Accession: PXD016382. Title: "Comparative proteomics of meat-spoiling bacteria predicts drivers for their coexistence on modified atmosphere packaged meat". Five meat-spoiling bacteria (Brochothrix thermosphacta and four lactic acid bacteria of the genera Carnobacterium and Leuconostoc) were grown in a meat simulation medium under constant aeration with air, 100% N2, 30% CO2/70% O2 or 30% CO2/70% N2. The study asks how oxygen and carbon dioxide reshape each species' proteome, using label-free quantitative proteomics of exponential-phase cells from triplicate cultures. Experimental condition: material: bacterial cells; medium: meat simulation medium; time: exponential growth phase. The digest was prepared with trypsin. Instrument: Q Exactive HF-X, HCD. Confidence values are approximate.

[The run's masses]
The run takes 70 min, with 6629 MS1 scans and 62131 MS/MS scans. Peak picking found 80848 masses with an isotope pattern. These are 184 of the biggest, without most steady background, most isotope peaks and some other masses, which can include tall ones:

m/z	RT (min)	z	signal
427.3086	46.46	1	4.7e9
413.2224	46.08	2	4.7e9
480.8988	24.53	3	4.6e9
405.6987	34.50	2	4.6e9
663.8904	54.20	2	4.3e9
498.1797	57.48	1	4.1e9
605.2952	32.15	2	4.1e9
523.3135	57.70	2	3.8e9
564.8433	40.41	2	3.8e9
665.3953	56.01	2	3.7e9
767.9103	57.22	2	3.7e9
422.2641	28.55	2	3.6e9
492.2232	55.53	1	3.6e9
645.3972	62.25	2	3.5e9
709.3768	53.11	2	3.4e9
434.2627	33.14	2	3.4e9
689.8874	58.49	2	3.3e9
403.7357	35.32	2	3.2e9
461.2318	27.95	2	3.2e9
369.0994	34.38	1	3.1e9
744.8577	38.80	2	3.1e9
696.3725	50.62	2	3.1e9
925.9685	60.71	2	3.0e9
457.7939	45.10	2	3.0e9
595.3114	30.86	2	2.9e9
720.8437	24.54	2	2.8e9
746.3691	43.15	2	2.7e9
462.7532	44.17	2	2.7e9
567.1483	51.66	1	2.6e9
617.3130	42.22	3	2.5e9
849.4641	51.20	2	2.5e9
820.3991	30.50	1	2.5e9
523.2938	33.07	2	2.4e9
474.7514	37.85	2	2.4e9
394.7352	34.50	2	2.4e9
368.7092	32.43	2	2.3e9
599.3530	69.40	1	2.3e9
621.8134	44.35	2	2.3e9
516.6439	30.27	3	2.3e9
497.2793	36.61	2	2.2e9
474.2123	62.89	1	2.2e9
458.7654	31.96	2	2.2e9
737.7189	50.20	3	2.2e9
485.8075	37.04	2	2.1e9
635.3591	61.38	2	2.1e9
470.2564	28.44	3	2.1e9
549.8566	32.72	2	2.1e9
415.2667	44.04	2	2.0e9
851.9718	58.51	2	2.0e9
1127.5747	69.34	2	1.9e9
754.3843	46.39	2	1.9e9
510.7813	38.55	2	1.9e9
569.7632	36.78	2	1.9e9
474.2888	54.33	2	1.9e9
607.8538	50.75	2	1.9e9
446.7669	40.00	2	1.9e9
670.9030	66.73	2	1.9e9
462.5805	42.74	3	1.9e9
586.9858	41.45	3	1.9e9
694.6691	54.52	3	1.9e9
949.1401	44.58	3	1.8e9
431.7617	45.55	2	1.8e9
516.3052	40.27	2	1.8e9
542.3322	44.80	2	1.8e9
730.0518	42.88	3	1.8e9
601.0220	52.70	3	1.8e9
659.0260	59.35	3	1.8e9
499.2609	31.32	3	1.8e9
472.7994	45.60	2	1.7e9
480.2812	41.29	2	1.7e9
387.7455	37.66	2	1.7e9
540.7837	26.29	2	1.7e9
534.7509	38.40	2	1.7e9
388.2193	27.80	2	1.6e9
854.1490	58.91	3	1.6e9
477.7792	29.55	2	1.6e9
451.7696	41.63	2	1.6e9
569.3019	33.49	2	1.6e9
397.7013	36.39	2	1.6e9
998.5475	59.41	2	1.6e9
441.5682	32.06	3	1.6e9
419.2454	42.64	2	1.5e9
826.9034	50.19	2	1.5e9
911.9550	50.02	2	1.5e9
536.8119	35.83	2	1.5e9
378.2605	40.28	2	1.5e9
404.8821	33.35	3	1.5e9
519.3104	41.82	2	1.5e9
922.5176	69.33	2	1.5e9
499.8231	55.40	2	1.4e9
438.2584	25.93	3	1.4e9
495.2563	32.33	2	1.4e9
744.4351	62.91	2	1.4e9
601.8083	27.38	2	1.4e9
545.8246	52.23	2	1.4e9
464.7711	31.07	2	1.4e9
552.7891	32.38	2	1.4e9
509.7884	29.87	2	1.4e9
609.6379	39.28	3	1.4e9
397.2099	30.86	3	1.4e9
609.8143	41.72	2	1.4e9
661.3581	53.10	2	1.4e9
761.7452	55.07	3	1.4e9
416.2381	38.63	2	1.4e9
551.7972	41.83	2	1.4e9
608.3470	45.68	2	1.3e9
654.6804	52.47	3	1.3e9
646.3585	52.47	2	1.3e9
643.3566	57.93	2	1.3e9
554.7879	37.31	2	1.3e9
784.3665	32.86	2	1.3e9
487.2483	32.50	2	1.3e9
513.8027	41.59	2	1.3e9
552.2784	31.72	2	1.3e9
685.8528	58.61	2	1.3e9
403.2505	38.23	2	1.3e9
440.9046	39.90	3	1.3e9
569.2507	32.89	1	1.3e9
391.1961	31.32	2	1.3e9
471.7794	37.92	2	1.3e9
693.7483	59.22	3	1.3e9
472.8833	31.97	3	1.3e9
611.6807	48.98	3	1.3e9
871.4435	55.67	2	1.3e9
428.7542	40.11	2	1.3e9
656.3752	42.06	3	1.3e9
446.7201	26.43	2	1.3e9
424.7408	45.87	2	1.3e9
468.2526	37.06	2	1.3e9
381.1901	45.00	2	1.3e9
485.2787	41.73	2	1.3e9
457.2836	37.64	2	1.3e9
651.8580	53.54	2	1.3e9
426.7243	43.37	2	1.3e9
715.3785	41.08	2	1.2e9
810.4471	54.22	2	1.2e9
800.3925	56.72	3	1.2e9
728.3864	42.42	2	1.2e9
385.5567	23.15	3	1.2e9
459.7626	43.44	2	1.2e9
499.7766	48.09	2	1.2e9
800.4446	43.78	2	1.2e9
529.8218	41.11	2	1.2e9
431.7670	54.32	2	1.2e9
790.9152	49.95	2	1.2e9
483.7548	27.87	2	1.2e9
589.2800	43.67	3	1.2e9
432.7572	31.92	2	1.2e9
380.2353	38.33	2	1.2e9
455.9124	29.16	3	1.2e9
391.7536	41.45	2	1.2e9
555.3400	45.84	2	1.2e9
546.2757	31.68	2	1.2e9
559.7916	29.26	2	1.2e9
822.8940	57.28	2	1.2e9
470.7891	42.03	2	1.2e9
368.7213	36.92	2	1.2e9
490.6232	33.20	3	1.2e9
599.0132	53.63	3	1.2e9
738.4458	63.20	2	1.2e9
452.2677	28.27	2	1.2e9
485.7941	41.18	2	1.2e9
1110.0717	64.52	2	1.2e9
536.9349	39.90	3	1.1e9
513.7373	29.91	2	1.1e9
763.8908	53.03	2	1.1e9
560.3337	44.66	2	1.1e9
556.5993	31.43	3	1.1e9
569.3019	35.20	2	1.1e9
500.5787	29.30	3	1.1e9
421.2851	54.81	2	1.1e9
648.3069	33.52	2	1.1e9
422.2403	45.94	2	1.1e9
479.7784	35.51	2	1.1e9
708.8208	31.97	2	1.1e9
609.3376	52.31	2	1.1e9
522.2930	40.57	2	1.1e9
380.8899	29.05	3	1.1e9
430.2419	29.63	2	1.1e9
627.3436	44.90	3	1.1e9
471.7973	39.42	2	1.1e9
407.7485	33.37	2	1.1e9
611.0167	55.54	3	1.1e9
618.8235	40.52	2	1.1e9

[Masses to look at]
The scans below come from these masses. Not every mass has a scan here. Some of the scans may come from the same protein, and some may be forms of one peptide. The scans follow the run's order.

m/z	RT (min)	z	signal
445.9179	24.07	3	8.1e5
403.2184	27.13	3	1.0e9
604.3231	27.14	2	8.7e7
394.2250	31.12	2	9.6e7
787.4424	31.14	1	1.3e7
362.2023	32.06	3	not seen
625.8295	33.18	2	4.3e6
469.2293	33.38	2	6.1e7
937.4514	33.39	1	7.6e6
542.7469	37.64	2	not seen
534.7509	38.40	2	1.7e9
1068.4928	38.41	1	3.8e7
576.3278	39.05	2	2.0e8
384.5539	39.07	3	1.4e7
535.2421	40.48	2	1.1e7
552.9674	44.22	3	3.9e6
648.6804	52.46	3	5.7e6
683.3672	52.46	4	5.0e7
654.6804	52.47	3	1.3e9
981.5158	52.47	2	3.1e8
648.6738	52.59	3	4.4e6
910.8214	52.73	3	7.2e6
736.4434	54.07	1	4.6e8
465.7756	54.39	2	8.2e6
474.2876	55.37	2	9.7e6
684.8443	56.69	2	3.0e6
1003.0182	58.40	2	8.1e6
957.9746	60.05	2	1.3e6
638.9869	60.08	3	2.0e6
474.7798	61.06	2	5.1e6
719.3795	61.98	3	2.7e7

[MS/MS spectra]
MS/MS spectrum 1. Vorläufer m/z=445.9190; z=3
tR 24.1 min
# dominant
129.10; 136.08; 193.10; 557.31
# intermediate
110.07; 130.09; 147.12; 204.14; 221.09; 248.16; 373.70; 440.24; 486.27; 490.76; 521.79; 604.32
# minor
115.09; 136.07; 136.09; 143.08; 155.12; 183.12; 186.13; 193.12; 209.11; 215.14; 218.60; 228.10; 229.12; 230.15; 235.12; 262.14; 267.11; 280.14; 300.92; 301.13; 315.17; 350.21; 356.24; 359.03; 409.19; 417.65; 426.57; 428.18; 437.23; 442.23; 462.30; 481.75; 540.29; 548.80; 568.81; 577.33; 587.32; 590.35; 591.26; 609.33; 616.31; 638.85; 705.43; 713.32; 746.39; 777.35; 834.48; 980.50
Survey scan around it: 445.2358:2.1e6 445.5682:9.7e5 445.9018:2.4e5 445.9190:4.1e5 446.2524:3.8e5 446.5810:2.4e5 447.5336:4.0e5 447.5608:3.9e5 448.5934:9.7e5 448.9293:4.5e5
First choice: KAGVPHHYLEGK
Estimated probability: 99%
Lower-ranked matches: -
Explained peaks:
mz,ion
147.12,y1
204.14,y2
609.33,y5
746.39,y6
373.70,y6++
442.23,y7++
980.50,y8
490.76,y8++
540.29,y9++
568.81,y10++
604.32,y11++
356.24,b4
590.35,b6
129.10,y1-H2O
130.09,y1-NH3
186.13,y2-H2O
315.17,y3-H2O
481.75,y8-H2O++
183.12,b2-NH3
437.23,b8-NH3++
440.24,parent-NH3+++
235.12,internal PH
301.13,internal HY
110.07,immonium H
136.08,immonium Y

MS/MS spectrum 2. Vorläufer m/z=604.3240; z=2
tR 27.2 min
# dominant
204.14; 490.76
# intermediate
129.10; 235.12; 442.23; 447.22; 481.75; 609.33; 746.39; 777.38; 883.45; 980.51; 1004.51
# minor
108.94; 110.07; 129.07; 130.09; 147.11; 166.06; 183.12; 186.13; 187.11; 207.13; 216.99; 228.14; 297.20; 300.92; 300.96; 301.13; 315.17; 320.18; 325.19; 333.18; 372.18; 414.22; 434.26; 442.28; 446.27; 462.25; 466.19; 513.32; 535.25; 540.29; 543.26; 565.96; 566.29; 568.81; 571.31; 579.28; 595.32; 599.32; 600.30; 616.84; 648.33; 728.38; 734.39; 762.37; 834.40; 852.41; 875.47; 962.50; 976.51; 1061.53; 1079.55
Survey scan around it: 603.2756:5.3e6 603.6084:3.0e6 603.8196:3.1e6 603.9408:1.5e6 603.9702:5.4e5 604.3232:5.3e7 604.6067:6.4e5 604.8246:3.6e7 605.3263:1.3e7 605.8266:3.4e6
Compared with scan 1, this peptide measures about 128.10 Da lighter. Shared peaks include that scan's y2, y5, y6, y7++, y8, y8++, y9++ and y10++. Shifted by that mass: that scan's b4 to 228.14 (b3 here), b6 to 462.25 (b5 here).
First choice: AGVPHHYLEGK
Estimated probability: 99%
Lower-ranked matches: -
Explained peaks:
mz,ion
147.11,y1
204.14,y2
333.18,y3
446.27,y4
609.33,y5
746.39,y6
883.45,y7
442.23,y7++
980.51,y8
490.76,y8++
540.29,y9++
568.81,y10++
129.07,b2
228.14,b3
325.19,b4
462.25,b5
599.32,b6
762.37,b7
875.47,b8
1004.51,b9
1061.53,b10
129.10,y1-H2O
130.09,y1-NH3
186.13,y2-H2O
187.11,y2-NH3
315.17,y3-H2O
728.38,y6-H2O
962.50,y8-H2O
481.75,y8-H2O++
297.20,a4
434.26,a5
571.31,a6
734.39,a7
976.51,a9
595.32,parent-H2O++
207.13,internal PH-CO
235.12,internal PH
301.13,internal HY
372.18,internal PHH
414.22,internal HYL
535.25,internal PHHY
543.26,internal HYLE
648.33,internal PHHYL
777.38,internal PHHYLE
110.07,immonium H

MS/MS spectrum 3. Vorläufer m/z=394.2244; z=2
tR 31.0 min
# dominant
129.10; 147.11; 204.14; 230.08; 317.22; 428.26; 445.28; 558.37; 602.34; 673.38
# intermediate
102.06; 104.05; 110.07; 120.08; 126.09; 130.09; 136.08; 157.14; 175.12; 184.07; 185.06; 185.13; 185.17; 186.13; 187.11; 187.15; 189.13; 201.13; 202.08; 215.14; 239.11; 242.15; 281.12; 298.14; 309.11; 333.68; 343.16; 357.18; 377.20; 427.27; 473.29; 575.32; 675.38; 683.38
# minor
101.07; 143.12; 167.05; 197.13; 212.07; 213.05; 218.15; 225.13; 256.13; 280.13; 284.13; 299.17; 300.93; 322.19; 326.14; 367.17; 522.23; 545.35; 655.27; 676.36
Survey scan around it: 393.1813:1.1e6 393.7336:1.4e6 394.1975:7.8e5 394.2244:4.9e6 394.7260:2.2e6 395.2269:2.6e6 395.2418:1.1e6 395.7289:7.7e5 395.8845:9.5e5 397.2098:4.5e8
First choice: NDIQLGK
Estimated probability: 99%
Lower-ranked matches: -
Explained peaks:
mz,ion
147.11,y1
204.14,y2
317.22,y3
445.28,y4
558.37,y5
230.08,b2
343.16,b3
129.10,y1-H2O
130.09,y1-NH3
186.13,y2-H2O
187.11,y2-NH3
427.27,y4-H2O
428.26,y4-NH3
212.07,b2-H2O
213.05,b2-NH3
326.14,b3-NH3
202.08,a2
242.15,internal IQ
299.17,internal QLG
357.18,internal DIQ
101.07,immonium Q

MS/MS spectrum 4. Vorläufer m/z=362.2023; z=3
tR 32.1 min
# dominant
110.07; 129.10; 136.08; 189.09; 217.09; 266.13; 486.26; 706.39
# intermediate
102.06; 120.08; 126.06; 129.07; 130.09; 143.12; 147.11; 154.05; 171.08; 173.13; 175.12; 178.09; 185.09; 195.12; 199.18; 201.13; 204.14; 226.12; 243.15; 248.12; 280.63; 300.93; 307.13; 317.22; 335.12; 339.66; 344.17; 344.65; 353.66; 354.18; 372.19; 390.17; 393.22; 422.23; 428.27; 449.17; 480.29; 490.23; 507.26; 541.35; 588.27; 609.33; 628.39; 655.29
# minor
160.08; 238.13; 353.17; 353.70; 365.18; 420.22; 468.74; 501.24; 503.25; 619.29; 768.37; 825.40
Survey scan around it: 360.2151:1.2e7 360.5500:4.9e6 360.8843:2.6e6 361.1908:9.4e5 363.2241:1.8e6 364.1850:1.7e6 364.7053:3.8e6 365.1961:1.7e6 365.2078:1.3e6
First choice: LGAHPEYLGK
Estimated probability: 99%
Lower-ranked matches: -
Explained peaks:
mz,ion
147.11,y1
204.14,y2
317.22,y3
480.29,y4
609.33,y5
706.39,y6
353.70,y6++
422.23,y7++
486.26,y9++
768.37,b7
129.10,y1-H2O
130.09,y1-NH3
143.12,a2
266.13,internal GAH
390.17,internal PEY
503.25,internal PEYL
102.06,immonium E
110.07,immonium H
136.08,immonium Y

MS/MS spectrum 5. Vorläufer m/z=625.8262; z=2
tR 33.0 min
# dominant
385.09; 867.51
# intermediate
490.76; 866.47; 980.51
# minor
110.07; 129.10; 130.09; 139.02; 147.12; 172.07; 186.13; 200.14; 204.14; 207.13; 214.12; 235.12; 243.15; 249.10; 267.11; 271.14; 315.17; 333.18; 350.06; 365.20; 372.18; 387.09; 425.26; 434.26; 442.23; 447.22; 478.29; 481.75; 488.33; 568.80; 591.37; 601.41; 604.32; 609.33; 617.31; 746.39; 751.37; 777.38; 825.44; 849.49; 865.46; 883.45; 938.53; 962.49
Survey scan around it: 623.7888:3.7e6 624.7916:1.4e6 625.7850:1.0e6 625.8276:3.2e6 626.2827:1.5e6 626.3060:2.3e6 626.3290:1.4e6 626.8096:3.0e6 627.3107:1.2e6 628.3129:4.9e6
Against scan 2, the neutral mass is about 43.00 Da heavier. Recurring here: scan 2's y3, y5, y6, y7, y7++, y8, y8++ and y10++. Moved by the same mass: that scan's b2 to 172.07, b3 to 271.14.
First choice: [Carbamyl]-AGVPHHYLEGK
Estimated probability: 85%
Lower-ranked matches: -
Explained peaks:
mz,ion
147.12,y1
204.14,y2
333.18,y3
609.33,y5
746.39,y6
883.45,y7
442.23,y7++
980.51,y8
490.76,y8++
568.80,y10++
172.07,b2
271.14,b3
129.10,y1-H2O
130.09,y1-NH3
186.13,y2-H2O
315.17,y3-H2O
962.49,y8-H2O
481.75,y8-H2O++
243.15,a3
617.31,parent-NH3++
372.18,internal PHH
777.38,internal PHHYLE
110.07,immonium H

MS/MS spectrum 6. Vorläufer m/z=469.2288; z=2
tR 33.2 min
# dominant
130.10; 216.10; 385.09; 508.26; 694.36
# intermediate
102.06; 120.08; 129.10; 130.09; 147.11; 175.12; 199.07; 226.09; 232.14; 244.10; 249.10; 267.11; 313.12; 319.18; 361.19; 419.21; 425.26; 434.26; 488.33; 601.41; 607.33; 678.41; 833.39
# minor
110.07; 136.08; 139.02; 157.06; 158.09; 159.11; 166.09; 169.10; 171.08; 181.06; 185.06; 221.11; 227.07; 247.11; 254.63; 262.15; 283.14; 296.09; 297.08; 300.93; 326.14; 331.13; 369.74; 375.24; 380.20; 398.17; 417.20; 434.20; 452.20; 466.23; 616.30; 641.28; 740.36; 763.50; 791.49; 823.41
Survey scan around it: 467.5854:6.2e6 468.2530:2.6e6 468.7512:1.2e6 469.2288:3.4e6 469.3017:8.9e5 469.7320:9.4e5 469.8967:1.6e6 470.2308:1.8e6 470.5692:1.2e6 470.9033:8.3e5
First choice: NESVFEGR
Estimated probability: 99%
Lower-ranked matches: -
Explained peaks:
mz,ion
175.12,y1
232.14,y2
361.19,y3
508.26,y4
254.63,y4++
607.33,y5
694.36,y6
823.41,y7
244.10,b2
331.13,b3
158.09,y1-NH3
226.09,b2-H2O
227.07,b2-NH3
313.12,b3-H2O
216.10,a2
102.06,immonium E
120.08,immonium F

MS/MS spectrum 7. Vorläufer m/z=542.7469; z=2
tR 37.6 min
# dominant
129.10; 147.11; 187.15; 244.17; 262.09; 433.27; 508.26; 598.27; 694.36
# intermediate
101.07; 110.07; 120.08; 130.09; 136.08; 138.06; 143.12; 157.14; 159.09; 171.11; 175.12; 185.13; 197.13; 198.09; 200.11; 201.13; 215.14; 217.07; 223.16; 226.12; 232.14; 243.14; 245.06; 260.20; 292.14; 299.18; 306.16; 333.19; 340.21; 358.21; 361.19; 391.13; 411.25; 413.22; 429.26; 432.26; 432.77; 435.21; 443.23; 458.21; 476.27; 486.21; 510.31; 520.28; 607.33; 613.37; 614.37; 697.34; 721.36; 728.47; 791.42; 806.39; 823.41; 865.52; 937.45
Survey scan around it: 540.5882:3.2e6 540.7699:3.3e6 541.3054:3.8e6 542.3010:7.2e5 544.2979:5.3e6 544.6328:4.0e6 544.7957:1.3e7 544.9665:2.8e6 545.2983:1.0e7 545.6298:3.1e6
Against scan 6, this peptide measures about 147.04 Da heavier. The peaks in common include that scan's y1, y2, y3, y4, y5, y6 and y7. Shifted by that mass: scan 6's b2 to 391.13 (b3 here).
First choice: M[Oxidation]NESVFEGR
Estimated probability: 99%
Lower-ranked matches: -
Explained peaks:
mz,ion
175.12,y1
232.14,y2
361.19,y3
508.26,y4
607.33,y5
694.36,y6
823.41,y7
937.45,y8
262.09,b2
391.13,b3
198.09,b2-CH4SO
245.06,b2-NH3
120.08,immonium F

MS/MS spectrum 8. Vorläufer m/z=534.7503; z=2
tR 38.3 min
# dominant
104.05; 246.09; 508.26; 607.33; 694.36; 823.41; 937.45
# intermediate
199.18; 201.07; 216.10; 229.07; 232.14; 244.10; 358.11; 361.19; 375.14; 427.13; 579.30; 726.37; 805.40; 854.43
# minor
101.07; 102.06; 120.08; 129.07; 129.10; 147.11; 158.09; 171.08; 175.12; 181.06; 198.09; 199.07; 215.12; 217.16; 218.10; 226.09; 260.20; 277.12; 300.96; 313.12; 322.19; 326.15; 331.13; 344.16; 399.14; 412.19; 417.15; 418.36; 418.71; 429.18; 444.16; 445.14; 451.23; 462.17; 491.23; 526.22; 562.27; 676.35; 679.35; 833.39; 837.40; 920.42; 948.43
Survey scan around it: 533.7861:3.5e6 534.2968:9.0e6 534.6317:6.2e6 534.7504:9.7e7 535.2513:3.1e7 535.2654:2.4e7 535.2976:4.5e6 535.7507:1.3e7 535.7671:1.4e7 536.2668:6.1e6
Against scan 7, this peptide measures about 15.99 Da lighter. The peaks in common include that scan's y1, y2, y3, y4, y5, y6, y7 and y8. Moved by the same mass: that scan's b2 to 246.09, b3 to 375.14.
First choice: MNESVFEGR
Estimated probability: 99%
Lower-ranked matches: -
Explained peaks:
mz,ion
175.12,y1
232.14,y2
361.19,y3
508.26,y4
607.33,y5
694.36,y6
823.41,y7
937.45,y8
246.09,b2
375.14,b3
462.17,b4
158.09,y1-NH3
215.12,y2-NH3
344.16,y3-NH3
491.23,y4-NH3
676.35,y6-H2O
805.40,y7-H2O
920.42,y8-NH3
229.07,b2-NH3
358.11,b3-NH3
444.16,b4-H2O
445.14,b4-NH3
218.10,a2
216.10,internal NE-CO
226.09,internal NE-H2O
244.10,internal NE
277.12,internal FE
313.12,internal NES-H2O
331.13,internal NES
102.06,immonium E
104.05,immonium M
120.08,immonium F

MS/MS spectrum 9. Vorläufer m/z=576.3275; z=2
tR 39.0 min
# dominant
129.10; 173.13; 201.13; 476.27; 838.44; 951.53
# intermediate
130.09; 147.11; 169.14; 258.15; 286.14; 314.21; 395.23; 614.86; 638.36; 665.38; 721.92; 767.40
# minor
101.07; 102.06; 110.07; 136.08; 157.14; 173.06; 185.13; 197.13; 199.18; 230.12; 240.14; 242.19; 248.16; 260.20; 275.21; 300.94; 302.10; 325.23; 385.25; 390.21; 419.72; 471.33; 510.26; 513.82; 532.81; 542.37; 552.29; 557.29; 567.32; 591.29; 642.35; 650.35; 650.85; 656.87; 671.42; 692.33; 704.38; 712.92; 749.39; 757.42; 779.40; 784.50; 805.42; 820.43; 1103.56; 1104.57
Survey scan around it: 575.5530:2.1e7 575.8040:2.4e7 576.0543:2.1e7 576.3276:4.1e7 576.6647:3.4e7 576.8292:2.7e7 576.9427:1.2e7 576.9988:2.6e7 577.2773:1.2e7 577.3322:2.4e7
First choice: SLLAEKDFTK
Estimated probability: 99%
Lower-ranked matches: -
Explained peaks:
mz,ion
147.11,y1
248.16,y2
395.23,y3
510.26,y4
638.36,y5
767.40,y6
838.44,y7
419.72,y7++
951.53,y8
476.27,y8++
532.81,y9++
201.13,b2
314.21,b3
385.25,b4
757.42,b7
129.10,y1-H2O
130.09,y1-NH3
749.39,y6-H2O
820.43,y7-H2O
173.13,a2
567.32,parent-H2O++
157.14,internal LA-CO
185.13,internal LA
240.14,internal EK-H2O
258.15,internal EK
102.06,immonium E
Further peaks fit a co-eluting peptide: DGLLTSDNKIEAPVKK, 3+, precursor 576.67. Ions: b2 173.06, y2 275.21, b3 286.14, y4 471.33, y5 542.37, y6 671.42, y7 784.50

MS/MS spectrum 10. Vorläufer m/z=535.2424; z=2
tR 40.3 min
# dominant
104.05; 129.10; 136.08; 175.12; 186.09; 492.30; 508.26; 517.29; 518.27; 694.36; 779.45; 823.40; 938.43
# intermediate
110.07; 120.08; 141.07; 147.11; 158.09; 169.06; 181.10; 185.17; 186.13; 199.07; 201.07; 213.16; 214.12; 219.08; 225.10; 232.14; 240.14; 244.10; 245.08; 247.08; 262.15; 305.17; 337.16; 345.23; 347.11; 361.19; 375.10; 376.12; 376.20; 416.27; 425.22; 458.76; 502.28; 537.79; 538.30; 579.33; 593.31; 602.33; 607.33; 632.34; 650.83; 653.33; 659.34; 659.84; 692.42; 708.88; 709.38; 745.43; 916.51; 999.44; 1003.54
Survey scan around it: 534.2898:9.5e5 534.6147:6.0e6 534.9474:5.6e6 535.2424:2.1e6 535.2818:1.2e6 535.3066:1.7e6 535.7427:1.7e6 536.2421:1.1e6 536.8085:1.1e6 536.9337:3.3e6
Against scan 8, this peptide measures about 0.98 Da heavier. The peaks in common include scan 8's y1, y2, y3, y4, y5, y6 and y7. Shifted by that mass: scan 8's b2 to 247.08, b3 to 376.12, y8 to 938.43.
First choice: MN[Deamidated]ESVFEGR
Estimated probability: 99%
Lower-ranked matches: -
Explained peaks:
mz,ion
175.12,y1
232.14,y2
361.19,y3
508.26,y4
607.33,y5
694.36,y6
823.40,y7
938.43,y8
247.08,b2
376.12,b3
158.09,y1-NH3
219.08,a2
104.05,immonium M
120.08,immonium F

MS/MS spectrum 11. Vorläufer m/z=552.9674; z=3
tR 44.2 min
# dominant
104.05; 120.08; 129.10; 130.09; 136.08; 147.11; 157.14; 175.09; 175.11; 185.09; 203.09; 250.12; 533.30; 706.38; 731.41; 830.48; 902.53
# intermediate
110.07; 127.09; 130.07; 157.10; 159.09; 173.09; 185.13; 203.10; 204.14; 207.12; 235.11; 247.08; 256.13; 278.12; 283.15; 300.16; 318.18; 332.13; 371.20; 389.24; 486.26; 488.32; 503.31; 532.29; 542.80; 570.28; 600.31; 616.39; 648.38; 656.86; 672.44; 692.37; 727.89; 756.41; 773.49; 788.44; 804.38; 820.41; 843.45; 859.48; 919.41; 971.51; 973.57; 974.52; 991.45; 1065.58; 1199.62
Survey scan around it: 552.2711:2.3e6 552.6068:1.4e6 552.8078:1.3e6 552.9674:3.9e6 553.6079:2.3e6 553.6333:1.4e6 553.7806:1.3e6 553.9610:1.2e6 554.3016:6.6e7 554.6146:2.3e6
Relative to scan 4, this peptide measures about 572.30 Da heavier. The peaks in common include that scan's y1, y2, y6 and y9++.
First choice: TTAAIDLGAHPEYLGK
Estimated probability: 99%
Lower-ranked matches: -
Explained peaks:
mz,ion
147.11,y1
204.14,y2
706.38,y6
843.45,y7
971.51,y9
486.26,y9++
542.80,y10++
1199.62,y11
600.31,y11++
656.86,y12++
692.37,y13++
727.89,y14++
203.10,b2
129.10,y1-H2O
130.09,y1-NH3
185.09,b2-H2O
256.13,b3-H2O
175.11,a2
300.16,internal AID
371.20,internal AAID
110.07,immonium H
136.08,immonium Y

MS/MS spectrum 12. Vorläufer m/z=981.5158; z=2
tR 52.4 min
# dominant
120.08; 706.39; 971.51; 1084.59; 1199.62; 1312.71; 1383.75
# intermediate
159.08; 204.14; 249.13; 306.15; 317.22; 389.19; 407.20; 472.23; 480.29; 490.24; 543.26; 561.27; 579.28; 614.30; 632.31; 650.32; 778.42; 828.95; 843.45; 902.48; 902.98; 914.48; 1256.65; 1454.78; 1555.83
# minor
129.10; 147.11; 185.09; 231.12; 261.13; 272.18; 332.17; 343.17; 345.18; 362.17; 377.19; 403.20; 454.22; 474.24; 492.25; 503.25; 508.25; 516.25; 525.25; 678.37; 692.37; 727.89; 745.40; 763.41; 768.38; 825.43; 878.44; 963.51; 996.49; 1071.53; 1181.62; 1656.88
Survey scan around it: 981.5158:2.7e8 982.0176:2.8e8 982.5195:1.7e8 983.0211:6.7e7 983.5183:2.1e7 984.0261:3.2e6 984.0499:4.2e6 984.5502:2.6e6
Compared with scan 11, this peptide measures about 305.14 Da heavier. The peaks in common include scan 11's y1, y2, y6, y7, y9, y11, y13++ and y14++. Moved by the same mass: scan 11's b2 to 508.25 (b5 here).
First choice: SAFTTAAIDLGAHPEYLGK
Estimated probability: 99%
Lower-ranked matches: -
Explained peaks:
mz,ion
147.11,y1
204.14,y2
317.22,y3
480.29,y4
706.39,y6
843.45,y7
914.48,y8
971.51,y9
1084.59,y10
1199.62,y11
1312.71,y12
1383.75,y13
692.37,y13++
1454.78,y14
727.89,y14++
1555.83,y15
778.42,y15++
1656.88,y16
828.95,y16++
902.48,y17++
159.08,b2
306.15,b3
407.20,b4
508.25,b5
579.28,b6
650.32,b7
763.41,b8
878.44,b9
1256.65,b13
129.10,y1-H2O
825.43,y7-H2O
1181.62,y11-H2O
389.19,b4-H2O
490.24,b5-H2O
561.27,b6-H2O
632.31,b7-H2O
745.40,b8-H2O
231.12,internal FT-H2O
249.13,internal FT
345.18,internal TTAA
503.25,internal PEYL
120.08,immonium F
902.98,y17++ isotope

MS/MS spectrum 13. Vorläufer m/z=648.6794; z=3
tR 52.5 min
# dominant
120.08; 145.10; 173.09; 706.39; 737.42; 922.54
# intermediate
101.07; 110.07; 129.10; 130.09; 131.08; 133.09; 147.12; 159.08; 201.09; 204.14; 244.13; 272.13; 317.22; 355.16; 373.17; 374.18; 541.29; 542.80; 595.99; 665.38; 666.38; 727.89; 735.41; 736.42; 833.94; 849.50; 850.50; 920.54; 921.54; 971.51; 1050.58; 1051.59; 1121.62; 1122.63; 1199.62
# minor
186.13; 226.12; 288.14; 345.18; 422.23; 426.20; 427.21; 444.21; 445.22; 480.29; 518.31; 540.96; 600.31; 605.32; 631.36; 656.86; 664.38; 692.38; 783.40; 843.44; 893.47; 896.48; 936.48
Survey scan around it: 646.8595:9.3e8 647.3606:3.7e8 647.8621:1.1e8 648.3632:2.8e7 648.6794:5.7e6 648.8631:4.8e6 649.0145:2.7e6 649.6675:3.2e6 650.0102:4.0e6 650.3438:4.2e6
First choice: SAFT[Dehydrated]TAAIDLGAHPEYLGK
Estimated probability: 45%
Lower-ranked matches: SAFTT[Dehydrated]AAIDLGAHPEYLGK (45%)
Same sequence; the site is what is uncertain.
Explained peaks (top candidate):
mz,ion
147.12,y1
204.14,y2
317.22,y3
480.29,y4
706.39,y6
843.44,y7
422.23,y7++
971.51,y9
542.80,y10++
1199.62,y11
600.31,y11++
656.86,y12++
692.38,y13++
727.89,y14++
893.47,y17++
595.99,y17+++
159.08,b2
129.10,y1-H2O
130.09,y1-NH3
186.13,y2-H2O
288.14,b3-H2O
131.08,a2
226.12,internal TAA-H2O
244.13,internal TAA
110.07,immonium H
120.08,immonium F

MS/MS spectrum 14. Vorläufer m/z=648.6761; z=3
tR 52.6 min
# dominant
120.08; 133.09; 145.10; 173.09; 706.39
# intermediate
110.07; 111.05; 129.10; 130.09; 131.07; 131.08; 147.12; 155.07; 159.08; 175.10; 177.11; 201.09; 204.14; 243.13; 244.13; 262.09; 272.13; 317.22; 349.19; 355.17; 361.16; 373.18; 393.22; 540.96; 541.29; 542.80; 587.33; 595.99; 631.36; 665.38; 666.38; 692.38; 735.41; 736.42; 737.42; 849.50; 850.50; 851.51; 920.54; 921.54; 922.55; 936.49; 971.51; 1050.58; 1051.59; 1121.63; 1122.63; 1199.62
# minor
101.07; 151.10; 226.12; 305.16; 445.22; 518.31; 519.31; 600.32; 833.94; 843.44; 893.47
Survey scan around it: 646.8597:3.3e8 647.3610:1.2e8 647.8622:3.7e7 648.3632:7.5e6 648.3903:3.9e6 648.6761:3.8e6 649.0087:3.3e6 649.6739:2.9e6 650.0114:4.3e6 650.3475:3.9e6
First choice: SAFT[Dehydrated]TAAIDLGAHPEYLGK
Estimated probability: 45%
Lower-ranked matches: SAFTT[Dehydrated]AAIDLGAHPEYLGK (45%)
Same sequence; the site is what is uncertain.
Explained peaks (top candidate):
mz,ion
147.12,y1
204.14,y2
317.22,y3
706.39,y6
843.44,y7
971.51,y9
542.80,y10++
1199.62,y11
600.32,y11++
692.38,y13++
893.47,y17++
595.99,y17+++
159.08,b2
129.10,y1-H2O
130.09,y1-NH3
131.08,a2
226.12,internal TAA-H2O
244.13,internal TAA
110.07,immonium H
120.08,immonium F

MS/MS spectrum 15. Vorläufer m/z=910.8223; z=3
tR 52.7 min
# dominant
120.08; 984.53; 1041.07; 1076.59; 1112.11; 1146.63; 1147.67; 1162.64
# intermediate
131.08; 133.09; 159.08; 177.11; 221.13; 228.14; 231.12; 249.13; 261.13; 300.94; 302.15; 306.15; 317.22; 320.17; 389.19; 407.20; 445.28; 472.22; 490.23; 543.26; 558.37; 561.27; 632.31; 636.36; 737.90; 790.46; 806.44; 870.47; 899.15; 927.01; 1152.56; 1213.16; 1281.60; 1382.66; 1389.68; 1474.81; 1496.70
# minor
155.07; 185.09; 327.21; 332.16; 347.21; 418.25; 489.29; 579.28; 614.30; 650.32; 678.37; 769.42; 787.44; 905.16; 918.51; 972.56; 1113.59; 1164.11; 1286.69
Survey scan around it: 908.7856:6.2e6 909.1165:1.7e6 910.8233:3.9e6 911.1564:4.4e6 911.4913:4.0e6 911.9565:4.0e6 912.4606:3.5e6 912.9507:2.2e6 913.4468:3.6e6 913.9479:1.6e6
Against scan 12, this peptide measures about 768.43 Da heavier. The peaks in common include that scan's b2, b3, b4, b6, b7 and y3. Moved by the same mass, divided by the ion's charge: that scan's y2 to 972.56 (y9 here), y6 to 1474.81 (y13 here), y13++ to 1076.59 (y20++ here), y14++ to 1112.11 (y21++ here), y15++ to 1162.64 (y22++ here).
First choice: SAFTTAAIDLGAHPEYLGKNDIQLGK
Estimated probability: 99%
Lower-ranked matches: -
Explained peaks:
mz,ion
317.22,y3
445.28,y4
558.37,y5
787.44,y7
972.56,y9
1474.81,y13
737.90,y13++
806.44,y14++
870.47,y16++
927.01,y17++
984.53,y18++
1041.07,y19++
1076.59,y20++
1112.11,y21++
1162.64,y22++
1213.16,y23++
1286.69,y24++
159.08,b2
306.15,b3
407.20,b4
579.28,b6
650.32,b7
769.42,y7-H2O
389.19,b4-H2O
490.23,b5-H2O
561.27,b6-H2O
632.31,b7-H2O
131.08,a2
221.13,internal FT-CO
231.12,internal FT-H2O
249.13,internal FT
302.15,internal AFT-H2O
320.17,internal AFT
120.08,immonium F

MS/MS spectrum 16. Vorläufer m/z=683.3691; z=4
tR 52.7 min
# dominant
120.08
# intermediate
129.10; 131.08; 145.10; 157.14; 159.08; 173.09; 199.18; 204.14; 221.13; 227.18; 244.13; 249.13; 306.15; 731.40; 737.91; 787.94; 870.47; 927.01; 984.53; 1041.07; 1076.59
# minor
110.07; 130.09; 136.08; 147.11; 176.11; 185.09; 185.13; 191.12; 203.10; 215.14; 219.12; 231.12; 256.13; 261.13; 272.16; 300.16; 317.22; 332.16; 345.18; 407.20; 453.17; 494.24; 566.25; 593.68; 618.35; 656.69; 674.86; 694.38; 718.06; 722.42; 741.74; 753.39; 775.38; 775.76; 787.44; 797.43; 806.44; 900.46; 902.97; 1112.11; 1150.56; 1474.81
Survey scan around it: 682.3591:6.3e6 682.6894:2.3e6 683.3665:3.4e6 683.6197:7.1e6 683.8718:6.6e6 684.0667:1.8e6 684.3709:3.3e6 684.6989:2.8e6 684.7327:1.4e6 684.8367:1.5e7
Same neutral mass as scan 15, at another charge and at about the same time. Shared peaks include that scan's y13++, y14++, y16++, y17++, y18++, y19++, y20++ and y21++.
First choice: SAFTTAAIDLGAHPEYLGKNDIQLGK
Estimated probability: 99%
Lower-ranked matches: -
Explained peaks:
mz,ion
147.11,y1
204.14,y2
317.22,y3
787.44,y7
1474.81,y13
737.91,y13++
806.44,y14++
870.47,y16++
927.01,y17++
618.35,y17+++
984.53,y18++
656.69,y18+++
1041.07,y19++
694.38,y19+++
1076.59,y20++
718.06,y20+++
1112.11,y21++
741.74,y21+++
159.08,b2
306.15,b3
407.20,b4
129.10,y1-H2O
130.09,y1-NH3
797.43,y14-H2O++
131.08,a2
145.10,internal TA-CO
157.14,internal AI-CO
173.09,internal TA
185.09,internal TT-H2O
185.13,internal AI
191.12,internal AF-CO
203.10,internal TT
219.12,internal AF
221.13,internal FT-CO
231.12,internal FT-H2O
244.13,internal TAA
249.13,internal FT
300.16,internal AID
345.18,internal TTAA
110.07,immonium H
120.08,immonium F
136.08,immonium Y

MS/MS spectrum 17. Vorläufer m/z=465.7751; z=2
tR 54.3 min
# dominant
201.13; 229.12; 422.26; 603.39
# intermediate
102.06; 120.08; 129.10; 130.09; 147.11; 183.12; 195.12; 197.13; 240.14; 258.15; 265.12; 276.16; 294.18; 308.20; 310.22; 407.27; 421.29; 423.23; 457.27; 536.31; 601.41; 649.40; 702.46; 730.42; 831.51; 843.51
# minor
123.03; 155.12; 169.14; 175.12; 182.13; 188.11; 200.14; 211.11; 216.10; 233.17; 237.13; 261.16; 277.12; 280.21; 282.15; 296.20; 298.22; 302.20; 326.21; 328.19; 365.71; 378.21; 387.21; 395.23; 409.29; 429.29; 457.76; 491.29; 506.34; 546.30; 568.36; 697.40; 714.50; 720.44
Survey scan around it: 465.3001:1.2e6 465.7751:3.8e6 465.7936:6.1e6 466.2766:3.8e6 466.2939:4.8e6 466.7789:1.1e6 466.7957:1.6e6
First choice: N[Ammonia-loss]IALLFEK
Estimated probability: 75%
Lower-ranked matches: -
Explained peaks:
mz,ion
147.11,y1
276.16,y2
423.23,y3
536.31,y4
649.40,y5
720.44,y6
211.11,b2
282.15,b3
395.23,b4
129.10,y1-H2O
130.09,y1-NH3
258.15,y2-H2O
265.12,b3-NH3
378.21,b4-NH3
491.29,b5-NH3
183.12,a2
298.22,internal IAL
102.06,immonium E
120.08,immonium F

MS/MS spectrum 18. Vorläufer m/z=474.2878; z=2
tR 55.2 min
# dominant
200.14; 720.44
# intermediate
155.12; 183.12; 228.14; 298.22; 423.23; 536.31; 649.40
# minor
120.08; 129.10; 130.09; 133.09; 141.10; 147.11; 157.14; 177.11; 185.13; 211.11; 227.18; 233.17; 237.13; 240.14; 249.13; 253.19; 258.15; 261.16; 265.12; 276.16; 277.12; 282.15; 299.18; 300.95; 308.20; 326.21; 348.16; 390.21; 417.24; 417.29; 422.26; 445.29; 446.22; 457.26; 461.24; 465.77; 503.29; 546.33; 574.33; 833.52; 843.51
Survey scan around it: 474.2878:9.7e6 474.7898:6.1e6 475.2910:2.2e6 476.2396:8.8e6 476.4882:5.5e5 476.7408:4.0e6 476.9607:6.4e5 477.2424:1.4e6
First choice: NIALLFEK
Estimated probability: 99%
Lower-ranked matches: -
Explained peaks:
mz,ion
147.11,y1
276.16,y2
423.23,y3
536.31,y4
649.40,y5
720.44,y6
833.52,y7
228.14,b2
299.18,b3
129.10,y1-H2O
130.09,y1-NH3
258.15,y2-H2O
211.11,b2-NH3
282.15,b3-NH3
200.14,a2
465.77,parent-NH3++
157.14,internal IA-CO
185.13,internal IA
227.18,internal LL
233.17,internal LF-CO
249.13,internal FE-CO
261.16,internal LF
277.12,internal FE
298.22,internal IAL
390.21,internal LFE
445.29,internal ALLF
503.29,internal LLFE
120.08,immonium F

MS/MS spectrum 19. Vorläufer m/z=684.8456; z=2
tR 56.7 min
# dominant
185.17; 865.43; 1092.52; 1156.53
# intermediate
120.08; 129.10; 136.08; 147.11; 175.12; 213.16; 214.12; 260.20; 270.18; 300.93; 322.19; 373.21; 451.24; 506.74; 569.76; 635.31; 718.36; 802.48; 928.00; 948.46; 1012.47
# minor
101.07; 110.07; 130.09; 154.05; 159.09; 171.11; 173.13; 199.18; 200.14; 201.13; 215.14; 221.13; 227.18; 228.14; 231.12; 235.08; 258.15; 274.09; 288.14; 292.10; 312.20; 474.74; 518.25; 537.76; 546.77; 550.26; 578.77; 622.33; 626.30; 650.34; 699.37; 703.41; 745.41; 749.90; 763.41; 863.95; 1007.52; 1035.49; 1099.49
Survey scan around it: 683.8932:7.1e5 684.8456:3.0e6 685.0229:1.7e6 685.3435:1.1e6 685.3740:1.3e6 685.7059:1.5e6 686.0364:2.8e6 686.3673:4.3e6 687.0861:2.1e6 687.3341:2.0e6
First choice: VLGSM[Oxidation]FD[Dehydrated]GIEFR
Estimated probability: 85%
Lower-ranked matches: -
Explained peaks:
mz,ion
175.12,y1
322.19,y2
451.24,y3
718.36,y6
865.43,y7
1012.47,y8
506.74,y8++
1099.49,y9
550.26,y9++
1156.53,y10
578.77,y10++
635.31,y11++
213.16,b2
270.18,b3
948.46,y8-CH4SO
474.74,y8-CH4SO++
1092.52,y10-CH4SO
546.77,y10-CH4SO++
569.76,y10-H2O++
626.30,y11-H2O++
185.17,a2
171.11,internal LG
235.08,internal SM[Oxidation]
258.15,internal LGS
274.09,internal GSM[Oxidation]-H2O
292.10,internal GSM[Oxidation]
120.08,immonium F

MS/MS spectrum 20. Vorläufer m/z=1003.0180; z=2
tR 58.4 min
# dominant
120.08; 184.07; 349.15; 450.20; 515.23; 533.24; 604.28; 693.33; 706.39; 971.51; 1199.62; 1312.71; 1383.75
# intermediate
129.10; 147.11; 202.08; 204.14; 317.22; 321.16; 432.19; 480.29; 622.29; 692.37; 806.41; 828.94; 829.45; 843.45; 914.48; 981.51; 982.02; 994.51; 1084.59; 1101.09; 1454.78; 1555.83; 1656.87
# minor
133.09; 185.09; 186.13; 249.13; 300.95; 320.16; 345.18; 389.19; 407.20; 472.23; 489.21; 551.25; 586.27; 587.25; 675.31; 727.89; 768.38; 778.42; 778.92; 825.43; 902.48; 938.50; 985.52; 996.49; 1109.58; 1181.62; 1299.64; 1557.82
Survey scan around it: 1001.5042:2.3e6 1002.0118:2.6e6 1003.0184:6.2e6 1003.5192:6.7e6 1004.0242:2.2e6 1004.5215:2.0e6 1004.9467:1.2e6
Compared with scan 12, the neutral mass is about 43.00 Da heavier. The peaks in common include that scan's y13++, y14, y14++, y15, y15++, y16, y16++ and y17++. Shifted by that mass: scan 12's b2 to 202.08, b3 to 349.15, b4 to 450.20, b5 to 551.25, b6 to 622.29.
First choice: [Carbamyl]-SAFTTAAIDLGAHPEYLGK
Estimated probability: 90%
Lower-ranked matches: -
Explained peaks:
mz,ion
147.11,y1
204.14,y2
317.22,y3
480.29,y4
706.39,y6
843.45,y7
914.48,y8
971.51,y9
1084.59,y10
1199.62,y11
1312.71,y12
1383.75,y13
692.37,y13++
1454.78,y14
727.89,y14++
1555.83,y15
778.42,y15++
1656.87,y16
828.94,y16++
902.48,y17++
202.08,b2
349.15,b3
450.20,b4
551.25,b5
622.29,b6
693.33,b7
806.41,b8
1299.64,b13
129.10,y1-H2O
186.13,y2-H2O
825.43,y7-H2O
1181.62,y11-H2O
184.07,b2-H2O
432.19,b4-H2O
533.24,b5-H2O
604.28,b6-H2O
675.31,b7-H2O
321.16,a3
994.51,parent-NH3++
249.13,internal FT
320.16,internal AFT
345.18,internal TTAA
120.08,immonium F
778.92,y15++ isotope
829.45,y16++ isotope

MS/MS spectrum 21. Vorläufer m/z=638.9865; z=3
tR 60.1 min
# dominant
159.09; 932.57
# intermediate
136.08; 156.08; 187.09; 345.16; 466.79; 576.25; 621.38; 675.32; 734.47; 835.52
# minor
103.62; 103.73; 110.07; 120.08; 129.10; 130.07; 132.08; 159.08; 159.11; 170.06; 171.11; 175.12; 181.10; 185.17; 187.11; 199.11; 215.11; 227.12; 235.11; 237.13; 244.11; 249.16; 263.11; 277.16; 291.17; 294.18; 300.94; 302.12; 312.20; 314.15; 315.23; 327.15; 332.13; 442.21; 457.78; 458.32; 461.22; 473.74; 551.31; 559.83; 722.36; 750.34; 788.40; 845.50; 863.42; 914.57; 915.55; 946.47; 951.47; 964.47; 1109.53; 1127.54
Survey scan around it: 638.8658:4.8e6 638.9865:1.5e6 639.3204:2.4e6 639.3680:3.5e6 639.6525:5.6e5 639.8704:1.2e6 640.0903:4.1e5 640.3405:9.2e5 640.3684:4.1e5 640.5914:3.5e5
First choice: DFTKEELTYLVDFSAH
Estimated probability: 99%
Lower-ranked matches: -
Explained peaks:
mz,ion
156.08,y1
227.12,y2
314.15,y3
461.22,y4
576.25,y5
675.32,y6
788.40,y7
951.47,y8
263.11,b2
750.34,b6
863.42,b7
964.47,b8
1127.54,b9
946.47,b8-H2O
473.74,b8-H2O++
1109.53,b9-H2O
235.11,a2
110.07,immonium H
120.08,immonium F
136.08,immonium Y

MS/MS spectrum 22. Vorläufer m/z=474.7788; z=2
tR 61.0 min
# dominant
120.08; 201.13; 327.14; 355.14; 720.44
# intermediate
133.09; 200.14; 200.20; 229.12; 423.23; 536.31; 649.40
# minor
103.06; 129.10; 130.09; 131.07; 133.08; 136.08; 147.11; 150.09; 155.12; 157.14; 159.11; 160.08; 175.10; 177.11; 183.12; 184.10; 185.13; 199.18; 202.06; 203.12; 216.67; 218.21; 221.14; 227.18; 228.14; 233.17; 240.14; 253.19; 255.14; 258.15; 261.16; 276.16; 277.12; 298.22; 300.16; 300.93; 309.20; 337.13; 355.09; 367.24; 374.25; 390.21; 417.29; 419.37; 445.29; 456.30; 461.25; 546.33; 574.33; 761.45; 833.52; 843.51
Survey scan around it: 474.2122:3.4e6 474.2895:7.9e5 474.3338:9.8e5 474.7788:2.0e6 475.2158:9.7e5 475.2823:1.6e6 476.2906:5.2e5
Compared with scan 18, the neutral mass is about 0.98 Da heavier. Recurring here: scan 18's y1, y2, y3, y4, y5 and y6. Shifted by that mass: that scan's b2 to 229.12, b3 to 300.16.
First choice: N[Deamidated]IALLFEK
Estimated probability: 99%
Lower-ranked matches: -
Explained peaks:
mz,ion
147.11,y1
276.16,y2
423.23,y3
536.31,y4
649.40,y5
720.44,y6
229.12,b2
300.16,b3
129.10,y1-H2O
130.09,y1-NH3
258.15,y2-H2O
201.13,a2
157.14,internal IA-CO
185.13,internal IA
199.18,internal LL-CO
227.18,internal LL
233.17,internal LF-CO
261.16,internal LF
277.12,internal FE
298.22,internal IAL
374.25,internal LLF
390.21,internal LFE
445.29,internal ALLF
120.08,immonium F

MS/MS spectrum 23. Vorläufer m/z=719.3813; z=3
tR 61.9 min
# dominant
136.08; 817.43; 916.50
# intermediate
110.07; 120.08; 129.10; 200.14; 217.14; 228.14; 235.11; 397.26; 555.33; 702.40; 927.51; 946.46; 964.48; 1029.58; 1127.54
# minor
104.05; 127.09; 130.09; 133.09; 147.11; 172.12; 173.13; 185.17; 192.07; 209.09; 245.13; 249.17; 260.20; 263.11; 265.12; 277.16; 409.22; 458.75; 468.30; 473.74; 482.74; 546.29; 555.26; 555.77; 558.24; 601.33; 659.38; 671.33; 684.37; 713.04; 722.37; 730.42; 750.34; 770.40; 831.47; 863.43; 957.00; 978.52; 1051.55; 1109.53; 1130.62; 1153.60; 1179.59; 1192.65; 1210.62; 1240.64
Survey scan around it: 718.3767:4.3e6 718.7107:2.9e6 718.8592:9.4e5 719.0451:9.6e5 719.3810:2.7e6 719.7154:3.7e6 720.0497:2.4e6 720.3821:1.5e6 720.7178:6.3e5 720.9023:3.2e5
Compared with scan 21, this peptide measures about 241.18 Da heavier. The peaks in common include that scan's b2, b6, b7, b8 and b9. Moved by the same mass: that scan's y1 to 397.26 (y3 here), y2 to 468.30 (y4 here), y3 to 555.33 (y5 here), y4 to 702.40 (y6 here), y5 to 817.43 (y7 here).
First choice: DFTKEELTYLVDFSAHLK
Estimated probability: 99%
Lower-ranked matches: -
Explained peaks:
mz,ion
147.11,y1
260.20,y2
397.26,y3
468.30,y4
555.33,y5
702.40,y6
817.43,y7
409.22,y7++
916.50,y8
458.75,y8++
1029.58,y9
1192.65,y10
263.11,b2
750.34,b6
863.43,b7
964.48,b8
482.74,b8++
1127.54,b9
1240.64,b10
129.10,y1-H2O
130.09,y1-NH3
946.46,b8-H2O
473.74,b8-H2O++
1109.53,b9-H2O
235.11,a2
249.17,internal YL-CO
265.12,internal TY
277.16,internal YL
110.07,immonium H
120.08,immonium F
136.08,immonium Y
Further peaks fit a co-eluting peptide: MLADIAVHDAAAFTALAEQAK, 3+, precursor 719.72. Ions: b2 245.13, y5 546.29, y6 659.38, y7 730.42, y8 831.47

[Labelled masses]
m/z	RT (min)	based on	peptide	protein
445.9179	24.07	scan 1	KAGVPHHYLEGK	argF
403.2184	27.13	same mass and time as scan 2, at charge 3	AGVPHHYLEGK	argF
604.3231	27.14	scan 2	AGVPHHYLEGK	argF
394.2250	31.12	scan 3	NDIQLGK	argF
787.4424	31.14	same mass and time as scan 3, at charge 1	NDIQLGK	argF
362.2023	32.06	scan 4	LGAHPEYLGK	argF
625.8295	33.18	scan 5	[Carbamyl]-AGVPHHYLEGK	argF
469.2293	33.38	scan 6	NESVFEGR	argF
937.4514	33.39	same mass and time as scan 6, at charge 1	NESVFEGR	argF
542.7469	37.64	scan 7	M[Oxidation]NESVFEGR	argF
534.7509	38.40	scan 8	MNESVFEGR	argF
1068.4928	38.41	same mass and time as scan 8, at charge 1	MNESVFEGR	argF
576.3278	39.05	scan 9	SLLAEKDFTK	argF
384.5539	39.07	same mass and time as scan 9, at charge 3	SLLAEKDFTK	argF
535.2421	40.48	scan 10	MN[Deamidated]ESVFEGR	argF
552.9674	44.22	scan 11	TTAAIDLGAHPEYLGK	argF
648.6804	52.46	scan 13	SAFT[Dehydrated]TAAIDLGAHPEYLGK (site uncertain)	argF
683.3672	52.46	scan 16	SAFTTAAIDLGAHPEYLGKNDIQLGK	argF
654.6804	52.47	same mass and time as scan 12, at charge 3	SAFTTAAIDLGAHPEYLGK	argF
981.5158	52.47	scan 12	SAFTTAAIDLGAHPEYLGK	argF
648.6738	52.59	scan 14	SAFT[Dehydrated]TAAIDLGAHPEYLGK (site uncertain)	argF
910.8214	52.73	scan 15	SAFTTAAIDLGAHPEYLGKNDIQLGK	argF
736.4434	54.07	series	probably a PEG-type polymer or detergent, in a series with steps of C2H4O	-
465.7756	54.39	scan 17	N[Ammonia-loss]IALLFEK (uncertain)	argF, if the peptide is right
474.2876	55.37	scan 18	NIALLFEK	argF
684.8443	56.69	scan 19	VLGSM[Oxidation]FD[Dehydrated]GIEFR	argF
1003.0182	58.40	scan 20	[Carbamyl]-SAFTTAAIDLGAHPEYLGK	argF
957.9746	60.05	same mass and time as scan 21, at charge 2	DFTKEELTYLVDFSAH	argF
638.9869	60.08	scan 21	DFTKEELTYLVDFSAH	argF
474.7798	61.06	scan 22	N[Deamidated]IALLFEK	argF
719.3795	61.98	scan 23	DFTKEELTYLVDFSAHLK	argF

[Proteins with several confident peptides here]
- Scans 1, 2, 3, 4, 5, 6, 7, 8, 9, 10, 11, 12, 13, 14, 15, 16, 18, 19, 20, 21, 22 and 23: 14 peptides of Ornithine carbamoyltransferase (argF, A0AAW9K323). These scans cover residues 1-33, 37-56, 63-88 and 98-109 of its 338 residues. Scan 17 may belong here too.